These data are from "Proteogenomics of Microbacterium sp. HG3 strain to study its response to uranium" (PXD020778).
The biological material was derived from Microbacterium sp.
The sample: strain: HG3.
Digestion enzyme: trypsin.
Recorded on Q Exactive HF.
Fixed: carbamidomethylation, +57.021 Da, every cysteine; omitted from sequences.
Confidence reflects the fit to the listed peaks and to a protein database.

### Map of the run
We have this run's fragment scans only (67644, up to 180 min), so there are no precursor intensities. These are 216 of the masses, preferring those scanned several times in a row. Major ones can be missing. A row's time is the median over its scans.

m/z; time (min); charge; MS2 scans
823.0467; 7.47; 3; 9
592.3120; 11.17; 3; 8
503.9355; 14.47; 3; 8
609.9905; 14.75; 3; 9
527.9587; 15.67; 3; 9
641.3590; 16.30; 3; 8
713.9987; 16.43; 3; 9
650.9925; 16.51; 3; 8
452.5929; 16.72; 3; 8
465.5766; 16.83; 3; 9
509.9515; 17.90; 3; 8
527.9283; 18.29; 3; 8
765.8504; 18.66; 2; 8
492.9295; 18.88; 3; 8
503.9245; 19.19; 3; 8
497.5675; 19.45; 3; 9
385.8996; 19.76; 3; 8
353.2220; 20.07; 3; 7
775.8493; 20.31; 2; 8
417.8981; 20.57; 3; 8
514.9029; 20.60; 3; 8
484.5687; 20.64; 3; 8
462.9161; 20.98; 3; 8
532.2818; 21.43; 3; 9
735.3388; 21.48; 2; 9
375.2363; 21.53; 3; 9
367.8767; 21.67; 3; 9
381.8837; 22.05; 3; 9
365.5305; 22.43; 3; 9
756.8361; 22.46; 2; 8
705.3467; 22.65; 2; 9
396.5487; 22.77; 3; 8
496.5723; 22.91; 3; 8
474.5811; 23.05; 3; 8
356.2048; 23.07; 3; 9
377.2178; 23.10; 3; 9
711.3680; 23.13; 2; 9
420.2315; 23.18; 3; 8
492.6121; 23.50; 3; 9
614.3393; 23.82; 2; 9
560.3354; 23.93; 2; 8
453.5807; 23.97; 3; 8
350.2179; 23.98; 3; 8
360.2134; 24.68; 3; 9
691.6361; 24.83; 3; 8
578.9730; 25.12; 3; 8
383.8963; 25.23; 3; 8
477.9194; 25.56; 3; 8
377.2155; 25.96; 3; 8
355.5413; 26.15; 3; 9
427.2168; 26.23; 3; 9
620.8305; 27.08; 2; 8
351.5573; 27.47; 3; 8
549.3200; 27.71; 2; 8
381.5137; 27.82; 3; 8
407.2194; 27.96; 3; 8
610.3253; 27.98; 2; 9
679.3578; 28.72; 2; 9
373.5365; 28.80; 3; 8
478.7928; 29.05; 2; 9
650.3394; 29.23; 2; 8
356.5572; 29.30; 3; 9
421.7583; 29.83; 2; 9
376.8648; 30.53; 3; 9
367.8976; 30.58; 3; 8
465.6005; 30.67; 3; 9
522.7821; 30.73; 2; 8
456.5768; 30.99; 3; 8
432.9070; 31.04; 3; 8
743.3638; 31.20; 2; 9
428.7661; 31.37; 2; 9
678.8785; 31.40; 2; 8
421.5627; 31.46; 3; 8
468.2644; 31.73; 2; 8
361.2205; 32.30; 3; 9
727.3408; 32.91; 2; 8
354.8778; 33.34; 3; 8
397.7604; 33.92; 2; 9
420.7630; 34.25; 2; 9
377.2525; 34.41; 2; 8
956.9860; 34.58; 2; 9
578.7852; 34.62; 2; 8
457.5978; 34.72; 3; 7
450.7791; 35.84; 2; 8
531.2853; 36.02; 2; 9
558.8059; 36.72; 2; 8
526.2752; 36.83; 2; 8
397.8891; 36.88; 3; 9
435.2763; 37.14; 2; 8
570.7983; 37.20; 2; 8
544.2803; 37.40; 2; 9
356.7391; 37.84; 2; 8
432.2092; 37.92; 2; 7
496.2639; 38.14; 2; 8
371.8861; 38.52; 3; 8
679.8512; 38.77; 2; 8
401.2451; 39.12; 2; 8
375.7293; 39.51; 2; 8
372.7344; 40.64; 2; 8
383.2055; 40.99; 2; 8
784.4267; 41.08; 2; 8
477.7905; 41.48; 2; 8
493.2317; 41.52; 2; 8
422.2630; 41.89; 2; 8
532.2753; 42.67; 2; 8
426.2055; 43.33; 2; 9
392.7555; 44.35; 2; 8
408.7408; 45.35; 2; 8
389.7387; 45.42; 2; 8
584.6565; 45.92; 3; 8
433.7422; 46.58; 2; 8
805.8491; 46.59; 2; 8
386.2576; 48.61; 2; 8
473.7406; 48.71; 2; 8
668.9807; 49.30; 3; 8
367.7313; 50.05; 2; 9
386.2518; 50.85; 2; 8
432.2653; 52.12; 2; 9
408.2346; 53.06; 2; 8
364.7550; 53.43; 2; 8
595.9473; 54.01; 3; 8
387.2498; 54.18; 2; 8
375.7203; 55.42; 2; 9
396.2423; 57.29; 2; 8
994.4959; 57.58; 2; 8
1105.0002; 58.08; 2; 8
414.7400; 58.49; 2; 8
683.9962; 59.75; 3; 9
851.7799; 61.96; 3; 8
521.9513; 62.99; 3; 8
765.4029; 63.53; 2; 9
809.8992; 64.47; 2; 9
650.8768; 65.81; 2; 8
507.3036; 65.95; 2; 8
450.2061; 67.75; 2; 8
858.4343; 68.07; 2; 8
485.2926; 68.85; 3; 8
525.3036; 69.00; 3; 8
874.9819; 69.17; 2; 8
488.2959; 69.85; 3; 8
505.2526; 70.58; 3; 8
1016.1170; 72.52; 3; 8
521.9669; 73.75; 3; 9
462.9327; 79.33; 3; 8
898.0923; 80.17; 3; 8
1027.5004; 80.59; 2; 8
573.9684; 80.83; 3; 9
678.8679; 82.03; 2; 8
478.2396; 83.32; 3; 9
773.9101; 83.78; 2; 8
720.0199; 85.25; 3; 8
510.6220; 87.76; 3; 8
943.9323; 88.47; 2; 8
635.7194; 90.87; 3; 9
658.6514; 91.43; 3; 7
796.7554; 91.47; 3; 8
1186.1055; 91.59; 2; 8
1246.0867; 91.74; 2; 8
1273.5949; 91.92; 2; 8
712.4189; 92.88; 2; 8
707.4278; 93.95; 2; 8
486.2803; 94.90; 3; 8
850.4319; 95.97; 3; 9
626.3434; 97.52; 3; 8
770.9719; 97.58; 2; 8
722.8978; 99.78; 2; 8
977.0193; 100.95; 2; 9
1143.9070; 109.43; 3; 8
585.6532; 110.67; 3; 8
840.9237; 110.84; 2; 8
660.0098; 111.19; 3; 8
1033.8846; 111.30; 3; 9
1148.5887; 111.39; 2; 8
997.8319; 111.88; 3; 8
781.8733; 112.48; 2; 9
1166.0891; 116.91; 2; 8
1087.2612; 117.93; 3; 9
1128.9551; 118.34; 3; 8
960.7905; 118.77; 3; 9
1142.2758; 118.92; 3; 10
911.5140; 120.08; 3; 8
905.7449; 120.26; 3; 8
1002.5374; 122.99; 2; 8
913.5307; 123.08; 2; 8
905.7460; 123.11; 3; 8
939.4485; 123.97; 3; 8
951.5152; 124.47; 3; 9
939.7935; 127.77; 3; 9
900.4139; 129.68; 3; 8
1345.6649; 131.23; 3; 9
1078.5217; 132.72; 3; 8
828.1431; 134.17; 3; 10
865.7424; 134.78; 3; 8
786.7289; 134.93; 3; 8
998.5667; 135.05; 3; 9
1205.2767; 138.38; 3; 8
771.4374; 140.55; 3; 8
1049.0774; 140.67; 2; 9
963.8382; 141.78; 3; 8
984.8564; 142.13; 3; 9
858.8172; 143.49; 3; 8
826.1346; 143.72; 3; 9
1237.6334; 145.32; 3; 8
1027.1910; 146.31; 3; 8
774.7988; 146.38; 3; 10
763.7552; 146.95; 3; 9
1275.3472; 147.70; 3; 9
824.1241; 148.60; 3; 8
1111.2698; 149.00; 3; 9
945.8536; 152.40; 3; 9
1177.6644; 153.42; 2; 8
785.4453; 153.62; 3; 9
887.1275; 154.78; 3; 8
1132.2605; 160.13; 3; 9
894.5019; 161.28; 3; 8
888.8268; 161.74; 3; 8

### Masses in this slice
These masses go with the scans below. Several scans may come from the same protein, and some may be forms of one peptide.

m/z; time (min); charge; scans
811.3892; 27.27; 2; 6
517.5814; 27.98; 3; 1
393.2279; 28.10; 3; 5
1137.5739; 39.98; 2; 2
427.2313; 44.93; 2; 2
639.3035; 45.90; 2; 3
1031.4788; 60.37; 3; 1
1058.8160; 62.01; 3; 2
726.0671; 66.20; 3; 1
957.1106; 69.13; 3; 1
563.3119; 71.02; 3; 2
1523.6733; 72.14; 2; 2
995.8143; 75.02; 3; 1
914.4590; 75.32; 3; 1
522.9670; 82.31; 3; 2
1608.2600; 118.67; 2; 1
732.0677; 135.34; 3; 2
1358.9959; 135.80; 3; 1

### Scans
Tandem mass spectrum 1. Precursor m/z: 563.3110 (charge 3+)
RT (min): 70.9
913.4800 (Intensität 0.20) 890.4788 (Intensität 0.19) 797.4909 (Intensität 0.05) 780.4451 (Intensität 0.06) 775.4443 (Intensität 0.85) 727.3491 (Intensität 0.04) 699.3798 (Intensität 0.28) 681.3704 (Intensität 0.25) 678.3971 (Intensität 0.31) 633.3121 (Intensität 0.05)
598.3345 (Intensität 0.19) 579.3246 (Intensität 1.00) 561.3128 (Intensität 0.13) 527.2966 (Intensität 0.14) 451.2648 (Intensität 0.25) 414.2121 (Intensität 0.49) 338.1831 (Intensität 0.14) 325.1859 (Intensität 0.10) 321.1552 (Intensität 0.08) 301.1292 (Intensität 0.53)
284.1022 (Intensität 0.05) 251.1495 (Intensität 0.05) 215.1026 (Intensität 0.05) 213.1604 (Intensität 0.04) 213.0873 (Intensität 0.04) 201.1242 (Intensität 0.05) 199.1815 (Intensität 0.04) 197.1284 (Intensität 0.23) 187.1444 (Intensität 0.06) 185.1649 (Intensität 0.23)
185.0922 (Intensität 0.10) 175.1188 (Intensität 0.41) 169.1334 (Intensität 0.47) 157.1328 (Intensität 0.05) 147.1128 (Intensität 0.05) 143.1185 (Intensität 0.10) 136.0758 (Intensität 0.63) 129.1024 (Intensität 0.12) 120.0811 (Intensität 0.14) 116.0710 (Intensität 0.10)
Possible sequences:
- YHLLATVDPVQLYR: confident
Assigned peaks: y4 (579.3246), y6 (775.4443), imm(Y) (136.0758), b2 (301.1292), b3 (414.2121), internal PV-CO (169.1334), y1 (175.1188), y5 (678.3971), b6 (699.3798), b6-H2O (681.3704), y3 (451.2648), internal PV (197.1284), b8 (913.4800), y7 (890.4788), b5 (598.3345), b4 (527.2966), y2 (338.1831), y4-H2O (561.3128), internal PVQ (325.1859), internal DP-CO (185.0922), y2-NH3 (321.1552), b7-H2O (780.4451), internal TV (201.1242), internal HL (251.1495), internal VD (215.1026), internal DP (213.0873)

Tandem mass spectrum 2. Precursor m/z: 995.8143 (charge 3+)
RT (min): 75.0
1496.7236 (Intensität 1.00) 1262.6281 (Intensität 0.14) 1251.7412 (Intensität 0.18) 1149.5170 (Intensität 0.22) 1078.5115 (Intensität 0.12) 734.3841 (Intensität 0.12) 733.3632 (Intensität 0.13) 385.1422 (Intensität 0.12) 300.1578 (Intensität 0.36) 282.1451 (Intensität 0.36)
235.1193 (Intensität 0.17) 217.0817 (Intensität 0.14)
Possible sequences:
- EAVADTDATVSTVEVPHLATEDGLEAGMR selected as M+1: possible
Assigned peaks: y14 (1496.7236), b3 (300.1578), b3-H2O (282.1451), y11 (1149.5170), internal PH (235.1193), y12 (1262.6281), internal DT (217.0817), y7 (733.3632)

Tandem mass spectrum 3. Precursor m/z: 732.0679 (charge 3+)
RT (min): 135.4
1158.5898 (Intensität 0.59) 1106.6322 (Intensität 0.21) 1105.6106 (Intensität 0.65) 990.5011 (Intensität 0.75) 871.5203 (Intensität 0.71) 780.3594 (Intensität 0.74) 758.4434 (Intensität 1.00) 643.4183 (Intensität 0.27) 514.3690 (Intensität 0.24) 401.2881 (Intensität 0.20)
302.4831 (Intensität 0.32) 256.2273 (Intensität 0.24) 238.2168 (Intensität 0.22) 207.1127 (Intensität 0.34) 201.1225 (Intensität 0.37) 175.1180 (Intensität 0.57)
Possible sequences:
- DITAGGHGAPLVSFLDELLLR: probable
Assigned peaks: y6 (758.4434), b11 (990.5011), b9 (780.3594), y7 (871.5203), y9 (1105.6106), b13-H2O (1158.5898), y1 (175.1180), a2 (201.1225), y5 (643.4183), y4 (514.3690), y3 (401.2881)

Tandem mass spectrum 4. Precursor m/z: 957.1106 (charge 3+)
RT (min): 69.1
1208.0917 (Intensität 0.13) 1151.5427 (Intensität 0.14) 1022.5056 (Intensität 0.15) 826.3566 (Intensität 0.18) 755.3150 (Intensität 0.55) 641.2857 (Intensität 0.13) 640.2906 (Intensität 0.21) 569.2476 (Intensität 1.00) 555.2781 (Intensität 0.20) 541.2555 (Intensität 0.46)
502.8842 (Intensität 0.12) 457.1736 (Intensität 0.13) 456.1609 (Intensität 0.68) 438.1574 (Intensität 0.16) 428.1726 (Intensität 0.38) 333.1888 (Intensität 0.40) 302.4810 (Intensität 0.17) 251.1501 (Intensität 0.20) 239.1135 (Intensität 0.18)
Possible sequences:
- GCTHLADAPDCALIEAAERGELGETGR: possible
Assigned peaks: b5 (569.2476), b4 (456.1609), b7 (755.3150), a5 (541.2555), y3 (333.1888), a4 (428.1726), b6 (640.2906), internal HL (251.1501), b8 (826.3566), internal TH (239.1135), b4-H2O (438.1574), y19++ (1022.5056)

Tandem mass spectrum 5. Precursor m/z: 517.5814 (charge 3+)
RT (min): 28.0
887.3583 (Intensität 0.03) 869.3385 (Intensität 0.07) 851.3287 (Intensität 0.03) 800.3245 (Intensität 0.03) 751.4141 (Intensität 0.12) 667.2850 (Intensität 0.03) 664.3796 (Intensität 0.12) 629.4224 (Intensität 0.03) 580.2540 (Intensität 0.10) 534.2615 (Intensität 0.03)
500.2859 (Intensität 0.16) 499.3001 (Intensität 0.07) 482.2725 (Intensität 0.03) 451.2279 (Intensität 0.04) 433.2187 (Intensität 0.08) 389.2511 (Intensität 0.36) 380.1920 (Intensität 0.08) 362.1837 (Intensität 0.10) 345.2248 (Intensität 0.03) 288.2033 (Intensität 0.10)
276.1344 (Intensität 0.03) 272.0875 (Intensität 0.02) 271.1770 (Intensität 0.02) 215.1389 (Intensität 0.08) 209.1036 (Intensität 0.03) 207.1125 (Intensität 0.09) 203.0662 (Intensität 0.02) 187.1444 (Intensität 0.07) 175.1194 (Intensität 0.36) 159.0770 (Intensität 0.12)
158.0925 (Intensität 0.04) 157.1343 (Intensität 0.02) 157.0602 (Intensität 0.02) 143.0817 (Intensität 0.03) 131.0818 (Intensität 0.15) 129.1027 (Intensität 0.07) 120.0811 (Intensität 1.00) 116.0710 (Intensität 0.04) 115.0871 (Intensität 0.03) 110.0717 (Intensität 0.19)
Possible sequences:
- EIHAM[Oxidation]SDSFQTLR: confident
Assigned peaks: imm(F) (120.0811), y3 (389.2511), y1 (175.1194), imm(H) (110.0717), y4-NH3 (500.2859), y6 (751.4141), y5 (664.3796), b3-H2O (362.1837), y2 (288.2033), b5-H2O (580.2540), a2 (215.1389), b4-H2O (433.2187), b3 (380.1920), y4-H2O (499.3001), b8-H2O (869.3385), y1-NH3 (158.0925), b4 (451.2279), b8 (887.3583), internal HA (209.1036), b6-H2O (667.2850), b7 (800.3245), internal FQ (276.1344), y2-NH3 (271.1770), internal SD (203.0662)

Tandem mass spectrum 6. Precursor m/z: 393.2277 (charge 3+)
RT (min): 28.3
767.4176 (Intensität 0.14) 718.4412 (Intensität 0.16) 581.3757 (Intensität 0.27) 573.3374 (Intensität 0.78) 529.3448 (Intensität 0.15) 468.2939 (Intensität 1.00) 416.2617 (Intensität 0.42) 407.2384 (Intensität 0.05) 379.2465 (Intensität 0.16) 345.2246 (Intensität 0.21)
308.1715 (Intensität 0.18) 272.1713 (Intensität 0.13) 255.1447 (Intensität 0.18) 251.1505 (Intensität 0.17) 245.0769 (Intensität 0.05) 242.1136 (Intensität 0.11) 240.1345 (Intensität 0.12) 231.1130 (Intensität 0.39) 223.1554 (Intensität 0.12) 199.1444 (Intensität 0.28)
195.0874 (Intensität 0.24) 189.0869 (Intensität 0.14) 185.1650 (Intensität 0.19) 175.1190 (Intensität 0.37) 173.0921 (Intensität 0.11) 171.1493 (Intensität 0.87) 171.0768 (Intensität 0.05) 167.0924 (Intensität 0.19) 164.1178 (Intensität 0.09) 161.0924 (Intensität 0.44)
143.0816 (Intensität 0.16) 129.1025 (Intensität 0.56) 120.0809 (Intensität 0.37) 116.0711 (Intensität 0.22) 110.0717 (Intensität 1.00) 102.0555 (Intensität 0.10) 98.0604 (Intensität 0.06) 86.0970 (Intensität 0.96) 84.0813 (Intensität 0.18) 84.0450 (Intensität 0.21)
Possible sequences:
- TSTAVHLPVPR: confident
Assigned peaks: imm(H) (110.0717), y4 (468.2939), imm(L/I) (86.0970), a2 (161.0924), y1 (175.1190), y5 (581.3757), internal AVH (308.1715), y2-NH3 (255.1447), internal HL (251.1505), y6 (718.4412), b2 (189.0869), y2 (272.1713), internal HL-CO (223.1554), internal TA (173.0921), b2-H2O (171.0768)

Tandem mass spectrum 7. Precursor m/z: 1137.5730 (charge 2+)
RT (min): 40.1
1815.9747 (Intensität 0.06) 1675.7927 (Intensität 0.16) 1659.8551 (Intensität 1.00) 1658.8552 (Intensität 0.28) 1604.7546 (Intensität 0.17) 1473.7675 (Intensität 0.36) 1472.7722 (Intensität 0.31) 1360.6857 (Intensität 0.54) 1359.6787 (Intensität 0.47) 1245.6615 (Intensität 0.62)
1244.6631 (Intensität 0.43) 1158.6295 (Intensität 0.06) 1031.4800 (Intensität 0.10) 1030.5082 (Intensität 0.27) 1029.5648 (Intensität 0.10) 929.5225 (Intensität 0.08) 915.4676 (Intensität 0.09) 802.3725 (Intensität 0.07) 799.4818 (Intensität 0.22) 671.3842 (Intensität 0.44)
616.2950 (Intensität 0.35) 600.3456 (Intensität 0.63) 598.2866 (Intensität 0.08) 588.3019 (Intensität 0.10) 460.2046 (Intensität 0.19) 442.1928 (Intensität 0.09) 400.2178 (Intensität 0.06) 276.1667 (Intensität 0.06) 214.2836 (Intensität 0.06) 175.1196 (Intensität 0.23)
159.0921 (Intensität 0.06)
Possible sequences:
- TDKDGVWIDSQTEKAPNLTR: confident
Assigned peaks: y5 (600.3456), y11 isotope (1245.6615), y12 isotope (1360.6857), y12 (1359.6787), y6 (671.3842), y11 (1244.6631), y13 isotope (1473.7675), b6 (616.2950), y13 (1472.7722), y14 (1658.8552), y1 (175.1196), y7 (799.4818), b4 (460.2046), a6 (588.3019), y9 (1029.5648), b8 (915.4676), b4-H2O (442.1928), b6-H2O (598.2866), b7 (802.3725), imm(W) (159.0921), y2 (276.1667), internal KDGV (400.2178)

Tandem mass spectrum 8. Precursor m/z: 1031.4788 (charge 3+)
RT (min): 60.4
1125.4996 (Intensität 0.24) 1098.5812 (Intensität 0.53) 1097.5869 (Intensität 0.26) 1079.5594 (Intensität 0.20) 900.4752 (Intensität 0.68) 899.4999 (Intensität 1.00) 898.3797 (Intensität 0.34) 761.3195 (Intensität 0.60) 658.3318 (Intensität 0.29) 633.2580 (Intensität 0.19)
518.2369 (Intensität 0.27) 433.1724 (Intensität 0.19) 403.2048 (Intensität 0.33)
Possible sequences:
- CRVIELQPTPYGDCLYNLHQDDNNR selected as M+2: likely
- CRVIELQ[Deamidated]PTPYGDCLYNLHQDDNNR selected as M+1: unlikely
Assigned peaks (best match): y6 (761.3195), b9 isotope (1098.5812), y7 (898.3797), y3 (403.2048), b5 (658.3318), y4 (518.2369), b9 (1097.5869), y9 (1125.4996), b9-H2O (1079.5594), internal PYGD (433.1724), y5 (633.2580)

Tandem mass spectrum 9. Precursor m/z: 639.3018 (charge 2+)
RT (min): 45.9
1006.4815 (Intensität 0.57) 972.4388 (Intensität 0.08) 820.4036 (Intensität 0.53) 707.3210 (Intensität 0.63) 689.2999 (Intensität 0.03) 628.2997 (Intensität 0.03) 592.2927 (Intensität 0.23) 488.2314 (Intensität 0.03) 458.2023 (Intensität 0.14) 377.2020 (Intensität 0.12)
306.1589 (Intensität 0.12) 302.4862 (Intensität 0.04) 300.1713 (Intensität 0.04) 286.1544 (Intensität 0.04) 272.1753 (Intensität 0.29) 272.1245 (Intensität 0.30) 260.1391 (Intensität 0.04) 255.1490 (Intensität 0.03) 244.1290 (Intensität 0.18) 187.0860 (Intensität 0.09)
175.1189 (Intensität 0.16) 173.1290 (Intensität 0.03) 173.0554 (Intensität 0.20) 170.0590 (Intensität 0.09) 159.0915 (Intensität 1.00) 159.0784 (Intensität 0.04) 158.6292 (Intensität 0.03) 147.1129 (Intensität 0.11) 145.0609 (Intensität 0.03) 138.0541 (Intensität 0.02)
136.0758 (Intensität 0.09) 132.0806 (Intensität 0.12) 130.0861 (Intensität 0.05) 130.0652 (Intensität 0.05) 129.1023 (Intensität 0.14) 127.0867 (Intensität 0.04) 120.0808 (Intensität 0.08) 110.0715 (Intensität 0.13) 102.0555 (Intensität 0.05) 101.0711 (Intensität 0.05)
Possible sequences:
- DGVWIDSQTEK: confident
Assigned peaks: imm(W) (159.0915), y6 (707.3210), y8 (1006.4815), y7 (820.4036), b3 (272.1245), internal WI-CO (272.1753), y5 (592.2927), b2 (173.0554), a3 (244.1290), b4 (458.2023), y1-H2O (129.1023), y3 (377.2020), y1 (147.1129), imm(Q) (101.0711), y1-NH3 (130.0861), imm(E) (102.0555), internal VW (286.1544), internal WI (300.1713), y4-NH3 (488.2314), a2 (145.0609)

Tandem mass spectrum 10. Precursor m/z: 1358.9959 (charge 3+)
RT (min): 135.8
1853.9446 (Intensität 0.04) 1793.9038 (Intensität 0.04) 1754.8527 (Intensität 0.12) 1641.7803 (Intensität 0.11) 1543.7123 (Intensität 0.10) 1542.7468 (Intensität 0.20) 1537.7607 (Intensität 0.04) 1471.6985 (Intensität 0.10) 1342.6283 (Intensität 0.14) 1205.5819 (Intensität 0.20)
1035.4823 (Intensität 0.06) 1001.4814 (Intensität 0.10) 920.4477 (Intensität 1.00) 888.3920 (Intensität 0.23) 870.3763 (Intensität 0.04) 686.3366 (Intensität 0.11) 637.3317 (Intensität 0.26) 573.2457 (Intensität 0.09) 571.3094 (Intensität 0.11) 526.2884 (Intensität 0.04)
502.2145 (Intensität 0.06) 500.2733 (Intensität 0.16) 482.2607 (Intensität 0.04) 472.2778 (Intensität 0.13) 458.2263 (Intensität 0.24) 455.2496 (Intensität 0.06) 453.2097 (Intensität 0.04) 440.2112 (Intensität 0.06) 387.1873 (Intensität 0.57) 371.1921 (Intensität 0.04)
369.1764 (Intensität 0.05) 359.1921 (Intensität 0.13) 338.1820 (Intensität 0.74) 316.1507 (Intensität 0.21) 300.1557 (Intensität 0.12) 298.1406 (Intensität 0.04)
Possible sequences:
- ISDALADSDISSSVSAALEETSAVLVAEHGLDPADLADYR selected as M+1: probable
Assigned peaks: y8 (920.4477), y2 (338.1820), b4 (387.1873), y5 (637.3317), b9 (888.3920), b3 (316.1507), y11 (1205.5819), b5 (500.2733), y12 (1342.6283), a4 (359.1921), a5 (472.2778), internal DAL (300.1557), b6 (571.3094), y15 (1641.7803), b7 (686.3366), y13 (1471.6985), b10 (1001.4814), y9 (1035.4823), b4-H2O (369.1764), internal DALA (371.1921), b9-H2O (870.3763), y17 (1853.9446), y3 (453.2097), b5-H2O (482.2607), b3-H2O (298.1406)

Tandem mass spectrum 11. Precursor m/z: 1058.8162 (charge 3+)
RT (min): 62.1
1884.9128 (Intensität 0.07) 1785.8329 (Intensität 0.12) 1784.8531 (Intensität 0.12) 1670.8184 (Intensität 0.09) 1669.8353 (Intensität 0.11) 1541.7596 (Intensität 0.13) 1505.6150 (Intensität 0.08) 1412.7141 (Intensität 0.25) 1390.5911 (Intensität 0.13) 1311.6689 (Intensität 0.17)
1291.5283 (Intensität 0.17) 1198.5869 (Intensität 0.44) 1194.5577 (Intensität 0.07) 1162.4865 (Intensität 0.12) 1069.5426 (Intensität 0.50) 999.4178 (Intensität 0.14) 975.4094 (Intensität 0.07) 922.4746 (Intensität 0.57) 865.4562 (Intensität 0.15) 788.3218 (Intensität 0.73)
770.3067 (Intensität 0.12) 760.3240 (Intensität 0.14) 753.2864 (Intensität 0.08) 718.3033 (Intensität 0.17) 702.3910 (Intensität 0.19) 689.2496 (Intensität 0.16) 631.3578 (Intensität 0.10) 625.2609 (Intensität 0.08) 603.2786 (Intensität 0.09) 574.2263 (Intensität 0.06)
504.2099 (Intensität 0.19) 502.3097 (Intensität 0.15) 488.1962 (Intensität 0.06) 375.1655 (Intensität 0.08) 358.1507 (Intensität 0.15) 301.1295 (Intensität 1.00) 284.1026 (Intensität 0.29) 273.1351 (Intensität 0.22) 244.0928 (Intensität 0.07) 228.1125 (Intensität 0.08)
Possible sequences:
- YHGTDDVPNYEVDQETLEFGYAEQARK: confident
Assigned peaks: b2 (301.1295), b7 (788.3218), y8 (922.4746), y9 (1069.5426), y10 (1198.5869), y12 (1412.7141), a2 (273.1351), internal PNYE (504.2099), y6 (702.3910), y11 (1311.6689), b11 (1291.5283), internal PNYEVD (718.3033), b6 (689.2496), y4 (502.3097), b3 (358.1507), y7 (865.4562), a7 (760.3240), b9 (999.4178), y13 (1541.7596), b12 (1390.5911), y15 (1784.8531), b7-H2O (770.3067), b10 (1162.4865), y5 (631.3578), internal PNYEV (603.2786), internal PNY (375.1655), b13 (1505.6150), internal DQ (244.0928), b5 (574.2263)

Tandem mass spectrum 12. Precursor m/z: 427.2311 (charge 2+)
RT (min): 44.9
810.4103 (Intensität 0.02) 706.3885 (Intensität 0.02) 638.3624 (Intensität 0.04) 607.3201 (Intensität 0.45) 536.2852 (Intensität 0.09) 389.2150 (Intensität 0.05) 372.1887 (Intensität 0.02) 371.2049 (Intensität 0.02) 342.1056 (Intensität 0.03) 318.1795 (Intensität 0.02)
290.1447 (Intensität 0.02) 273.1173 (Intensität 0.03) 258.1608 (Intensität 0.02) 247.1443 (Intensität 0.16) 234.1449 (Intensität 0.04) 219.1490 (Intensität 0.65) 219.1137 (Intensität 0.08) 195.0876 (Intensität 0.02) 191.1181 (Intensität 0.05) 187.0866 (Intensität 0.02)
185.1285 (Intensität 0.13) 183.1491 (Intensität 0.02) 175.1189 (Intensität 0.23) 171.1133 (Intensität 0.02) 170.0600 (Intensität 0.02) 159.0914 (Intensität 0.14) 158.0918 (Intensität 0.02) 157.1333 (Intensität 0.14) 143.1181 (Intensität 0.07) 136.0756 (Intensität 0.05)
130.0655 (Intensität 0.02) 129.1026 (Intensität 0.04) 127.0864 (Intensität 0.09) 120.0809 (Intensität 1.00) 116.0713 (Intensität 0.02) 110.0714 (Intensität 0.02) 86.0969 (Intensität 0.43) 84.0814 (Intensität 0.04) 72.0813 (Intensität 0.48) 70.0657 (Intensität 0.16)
Possible sequences:
- FVAFVDR: confident
Assigned peaks: imm(F) (120.0809), a2 (219.1490), imm(V) (72.0813), y5 (607.3201), y1 (175.1189), b2 (247.1443), y4 (536.2852), internal AF (219.1137), internal VA-CO (143.1181), y3 (389.2150), internal AF-CO (191.1181), y2-NH3 (273.1173), y3-NH3 (372.1887), y6 (706.3885), y2 (290.1447), internal VA (171.1133), b3 (318.1795), y1-NH3 (158.0918), y3-H2O (371.2049)

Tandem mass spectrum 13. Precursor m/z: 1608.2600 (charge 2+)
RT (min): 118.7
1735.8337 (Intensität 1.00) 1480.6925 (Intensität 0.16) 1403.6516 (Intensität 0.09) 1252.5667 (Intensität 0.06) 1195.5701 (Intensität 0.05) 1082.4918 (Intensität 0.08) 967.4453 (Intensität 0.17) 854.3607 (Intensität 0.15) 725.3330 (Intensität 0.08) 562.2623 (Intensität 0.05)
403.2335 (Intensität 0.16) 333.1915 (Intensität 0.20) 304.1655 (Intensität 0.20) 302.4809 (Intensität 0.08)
Possible sequences:
- GFVVLDSYNQELDPKEWLDIEYNDWK: probable
Assigned peaks: y13 (1735.8337), b3 (304.1655), y2 (333.1915), y7 (967.4453), b13 (1480.6925), b4 (403.2335), y6 (854.3607), y5 (725.3330), y8 (1082.4918), b11 (1252.5667), y4 (562.2623), y9 (1195.5701)

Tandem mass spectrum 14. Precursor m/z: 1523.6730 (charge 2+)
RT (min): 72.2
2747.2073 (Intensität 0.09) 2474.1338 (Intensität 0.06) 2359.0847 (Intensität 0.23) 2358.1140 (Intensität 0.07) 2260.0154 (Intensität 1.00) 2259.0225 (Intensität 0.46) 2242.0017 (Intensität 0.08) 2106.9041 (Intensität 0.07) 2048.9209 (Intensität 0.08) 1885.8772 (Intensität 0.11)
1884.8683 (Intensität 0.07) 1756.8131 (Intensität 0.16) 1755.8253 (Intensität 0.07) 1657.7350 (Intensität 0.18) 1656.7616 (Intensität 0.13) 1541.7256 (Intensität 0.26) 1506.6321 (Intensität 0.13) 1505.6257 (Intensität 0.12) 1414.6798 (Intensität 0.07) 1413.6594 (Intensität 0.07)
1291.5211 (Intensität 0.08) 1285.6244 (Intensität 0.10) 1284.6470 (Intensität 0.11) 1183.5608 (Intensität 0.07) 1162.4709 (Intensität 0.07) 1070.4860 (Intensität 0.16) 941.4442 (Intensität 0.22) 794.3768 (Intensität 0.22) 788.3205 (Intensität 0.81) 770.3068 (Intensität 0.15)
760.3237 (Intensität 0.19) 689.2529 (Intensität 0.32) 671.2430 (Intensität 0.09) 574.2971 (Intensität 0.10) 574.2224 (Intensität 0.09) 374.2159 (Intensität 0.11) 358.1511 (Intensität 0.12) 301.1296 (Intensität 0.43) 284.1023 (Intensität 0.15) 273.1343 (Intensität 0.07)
Against scan 11, the neutral mass is about 128.10 Da lighter. Recurring here: that scan's b2, b3, b5, b6, b7, b10, b11 and b13. Shifted by that mass: that scan's y4 to 374.2159 (y3 here), y6 to 574.2971 (y5 here), y8 to 794.3768 (y7 here), y9 to 941.4442 (y8 here), y10 to 1070.4860 (y9 here).
Possible sequences:
- YHGTDDVPNYEVDQETLEFGYAEQAR: confident
Assigned peaks: y19 isotope (2260.0154), b7 (788.3205), y19 (2259.0225), b2 (301.1296), b6 (689.2529), y13 (1541.7256), y8 (941.4442), y7 (794.3768), a7 (760.3237), y9 (1070.4860), b7-H2O (770.3068), b13 isotope (1506.6321), y14 (1656.7616), b3 (358.1511), b13 (1505.6257), y11 (1284.6470), y16 isotope (1885.8772), y3 (374.2159), y5 (574.2971), b5 (574.2224), b6-H2O (671.2430), b11 (1291.5211), y19-NH3 (2242.0017), y16 (1884.8683), y15 (1755.8253), a2 (273.1343), y10 (1183.5608), y20 (2358.1140), b10 (1162.4709), y12 (1413.6594)

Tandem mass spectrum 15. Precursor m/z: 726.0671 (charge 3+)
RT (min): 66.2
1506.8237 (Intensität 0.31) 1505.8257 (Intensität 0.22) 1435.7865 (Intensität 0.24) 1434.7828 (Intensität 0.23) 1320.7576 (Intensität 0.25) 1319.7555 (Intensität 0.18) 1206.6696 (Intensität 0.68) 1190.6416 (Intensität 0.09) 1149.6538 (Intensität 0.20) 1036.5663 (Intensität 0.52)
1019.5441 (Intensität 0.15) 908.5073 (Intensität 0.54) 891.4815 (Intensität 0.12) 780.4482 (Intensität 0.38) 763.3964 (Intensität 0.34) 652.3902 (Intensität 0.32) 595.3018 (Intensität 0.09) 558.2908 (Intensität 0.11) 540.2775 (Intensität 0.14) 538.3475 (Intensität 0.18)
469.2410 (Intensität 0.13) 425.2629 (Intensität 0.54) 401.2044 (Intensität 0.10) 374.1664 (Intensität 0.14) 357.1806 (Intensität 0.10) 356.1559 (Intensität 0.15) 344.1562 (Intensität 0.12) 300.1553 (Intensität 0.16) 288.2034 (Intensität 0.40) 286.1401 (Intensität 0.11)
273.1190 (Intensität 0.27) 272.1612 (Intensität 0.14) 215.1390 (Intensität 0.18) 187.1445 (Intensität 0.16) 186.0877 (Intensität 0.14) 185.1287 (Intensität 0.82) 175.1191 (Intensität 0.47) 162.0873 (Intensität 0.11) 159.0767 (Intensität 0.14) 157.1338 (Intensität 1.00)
Possible sequences:
- IASGQTLADLGLQQQNLHLR: confident
Assigned peaks: a2 (157.1338), b2 (185.1287), y10 (1206.6696), y3 (425.2629), y7 (908.5073), y8 (1036.5663), y1 (175.1191), y2 (288.2034), y6 (780.4482), y5 (652.3902), y13 isotope (1506.8237), internal SGQ (273.1190), y11 isotope (1320.7576), y12 isotope (1435.7865), y12 (1434.7828), y13 (1505.8257), y9 (1149.6538), y4 (538.3475), y11 (1319.7555), internal TL (215.1390), internal TL-CO (187.1445), internal LAD (300.1553), y8-NH3 (1019.5441), internal AS (159.0767), b3 (272.1612), internal SGQT (374.1664), internal GQ (186.0877), b6-H2O (540.2775), internal ASGQ (344.1562), y7-NH3 (891.4815), internal DLG (286.1401), b6 (558.2908), internal TLAD (401.2044)

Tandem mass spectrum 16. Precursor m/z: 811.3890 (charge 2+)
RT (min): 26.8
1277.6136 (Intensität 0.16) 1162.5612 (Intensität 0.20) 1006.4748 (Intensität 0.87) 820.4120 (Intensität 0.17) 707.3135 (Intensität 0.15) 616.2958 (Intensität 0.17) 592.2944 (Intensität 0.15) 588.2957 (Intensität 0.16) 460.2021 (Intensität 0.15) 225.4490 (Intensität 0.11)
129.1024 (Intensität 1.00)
Against scan 9, the neutral mass is about 344.17 Da heavier. Recurring here: scan 9's y5, y6, y7 and y8. Shifted by that mass: scan 9's b3 to 616.2958 (b6 here).
Possible sequences:
- TDKDGVWIDSQTEK: probable
Assigned peaks: y1-H2O (129.1024), y8 (1006.4748), y10 (1162.5612), b6 (616.2958), y7 (820.4120), a6 (588.2957), y11 (1277.6136), y5 (592.2944), b4 (460.2021), y6 (707.3135)

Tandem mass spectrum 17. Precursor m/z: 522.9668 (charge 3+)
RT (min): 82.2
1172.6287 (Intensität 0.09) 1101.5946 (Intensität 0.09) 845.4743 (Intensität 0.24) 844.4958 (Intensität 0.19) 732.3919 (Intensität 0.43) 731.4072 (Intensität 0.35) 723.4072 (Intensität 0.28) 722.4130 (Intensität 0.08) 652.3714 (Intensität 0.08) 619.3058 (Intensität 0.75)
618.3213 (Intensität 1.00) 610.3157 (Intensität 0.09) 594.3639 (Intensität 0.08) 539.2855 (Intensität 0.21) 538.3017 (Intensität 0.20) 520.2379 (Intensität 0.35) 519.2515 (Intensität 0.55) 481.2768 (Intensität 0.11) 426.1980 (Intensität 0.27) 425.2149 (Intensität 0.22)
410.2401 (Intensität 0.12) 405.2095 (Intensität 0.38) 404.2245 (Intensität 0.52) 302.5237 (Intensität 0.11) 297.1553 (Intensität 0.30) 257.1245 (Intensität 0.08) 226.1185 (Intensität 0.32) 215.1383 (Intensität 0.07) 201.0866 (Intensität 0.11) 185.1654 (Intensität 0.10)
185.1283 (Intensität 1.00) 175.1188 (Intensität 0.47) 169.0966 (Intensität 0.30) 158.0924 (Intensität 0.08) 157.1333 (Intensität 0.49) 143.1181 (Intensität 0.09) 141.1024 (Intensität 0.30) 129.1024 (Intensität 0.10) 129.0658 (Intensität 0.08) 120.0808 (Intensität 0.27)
Possible sequences:
- IALPAGAQ[Deamidated]LIVDTQR: possible
- LALPAGAQ[Deamidated]LIVDTQR: unlikely
- IALPAGAQLIVDTQ[Deamidated]R: unlikely
Assigned peaks (best match): b2 (185.1283), y5 (618.3213), y4 (519.2515), y3 (404.2245), a2 (157.1333), y1 (175.1188), y6 (731.4072), internal PAG (226.1185), internal PA-CO (141.1024), internal PAGA (297.1553), internal PA (169.0966), b8 (723.4072), internal PAGAQ[Deamidated] (426.1980), internal PAGAQ[Deamidated]L (539.2855), y7 (844.4958), internal AQ[Deamidated] (201.0866), y11 (1172.6287), y10 (1101.5946), b7 (594.3639), y1-NH3 (158.0924), internal AG (129.0658)

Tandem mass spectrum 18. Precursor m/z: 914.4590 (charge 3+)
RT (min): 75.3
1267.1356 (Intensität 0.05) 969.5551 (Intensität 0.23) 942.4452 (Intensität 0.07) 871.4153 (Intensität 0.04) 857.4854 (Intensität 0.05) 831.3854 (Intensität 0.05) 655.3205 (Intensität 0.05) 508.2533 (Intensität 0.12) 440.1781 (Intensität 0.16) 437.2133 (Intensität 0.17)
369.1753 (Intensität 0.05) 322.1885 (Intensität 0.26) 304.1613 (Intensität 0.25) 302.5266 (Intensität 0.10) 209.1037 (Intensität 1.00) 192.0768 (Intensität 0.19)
Possible sequences:
- AHLDAFSEAPGVDAYLDGNSLGRPLR: probable
Assigned peaks: b2 (209.1037), b3 (322.1885), y9 (969.5551), b4 (437.2133), b5 (508.2533), b9 (942.4452), y24++ (1267.1356), internal PGVD (369.1753), b6 (655.3205)

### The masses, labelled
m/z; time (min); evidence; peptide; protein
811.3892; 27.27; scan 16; TDKDGVWIDSQTEK; Uncharacterized protein (A0A4Y4B7N7)
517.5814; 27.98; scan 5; EIHAM[Oxidation]SDSFQTLR; zapE
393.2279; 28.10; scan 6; TSTAVHLPVPR; ispH
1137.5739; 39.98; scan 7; TDKDGVWIDSQTEKAPNLTR; Uncharacterized protein (A0A4Y4B7N7)
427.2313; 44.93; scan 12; FVAFVDR; zapE
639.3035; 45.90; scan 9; DGVWIDSQTEK; Uncharacterized protein (A0A4Y4B7N7)
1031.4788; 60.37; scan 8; CRVIELQPTPYGDCLYNLHQDDNNR selected as M+2 (uncertain); Uncharacterized protein (A0A4Y4B7N7)
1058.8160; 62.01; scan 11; YHGTDDVPNYEVDQETLEFGYAEQARK; Uncharacterized protein (A0A4Y4B7N7)
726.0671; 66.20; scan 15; IASGQTLADLGLQQQNLHLR; -
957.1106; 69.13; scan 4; GCTHLADAPDCALIEAAERGELGETGR (uncertain); rsgA, if the peptide is right
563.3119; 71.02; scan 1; YHLLATVDPVQLYR; Membrane fusion protein biotin-lipoyl like domain-containing protein (A0AAJ5V940)
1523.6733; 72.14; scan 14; YHGTDDVPNYEVDQETLEFGYAEQAR; Uncharacterized protein (A0A4Y4B7N7)
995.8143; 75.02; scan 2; EAVADTDATVSTVEVPHLATEDGLEAGMR selected as M+1 (uncertain); -
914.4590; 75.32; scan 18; AHLDAFSEAPGVDAYLDGNSLGRPLR; -
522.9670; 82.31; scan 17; IALPAGAQ[Deamidated]LIVDTQR (site uncertain); Uncharacterized protein (A0A4Y4B7N7)
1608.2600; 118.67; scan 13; GFVVLDSYNQELDPKEWLDIEYNDWK; Uncharacterized protein (A0A4Y4B7N7)
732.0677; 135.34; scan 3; DITAGGHGAPLVSFLDELLLR; -
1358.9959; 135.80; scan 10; ISDALADSDISSSVSAALEETSAVLVAEHGLDPADLADYR selected as M+1; -

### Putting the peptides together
- Scans 5 and 12: 2 peptides of Cell division protein ZapE (zapE, A0ACD4BBT9, Microbacterium maritypicum). These scans cover residues 198-210 and 293-299 of its 345 residues.
- Scans 7, 8, 9, 11, 13, 14, 16 and 17: 8 peptides of Uncharacterized protein (F6W70_09220, A0A4Y4B7N7, Microbacterium maritypicum). These scans cover residues 13-38, 68-87, 99-123, 162-176 and 209-235 of its 257 residues.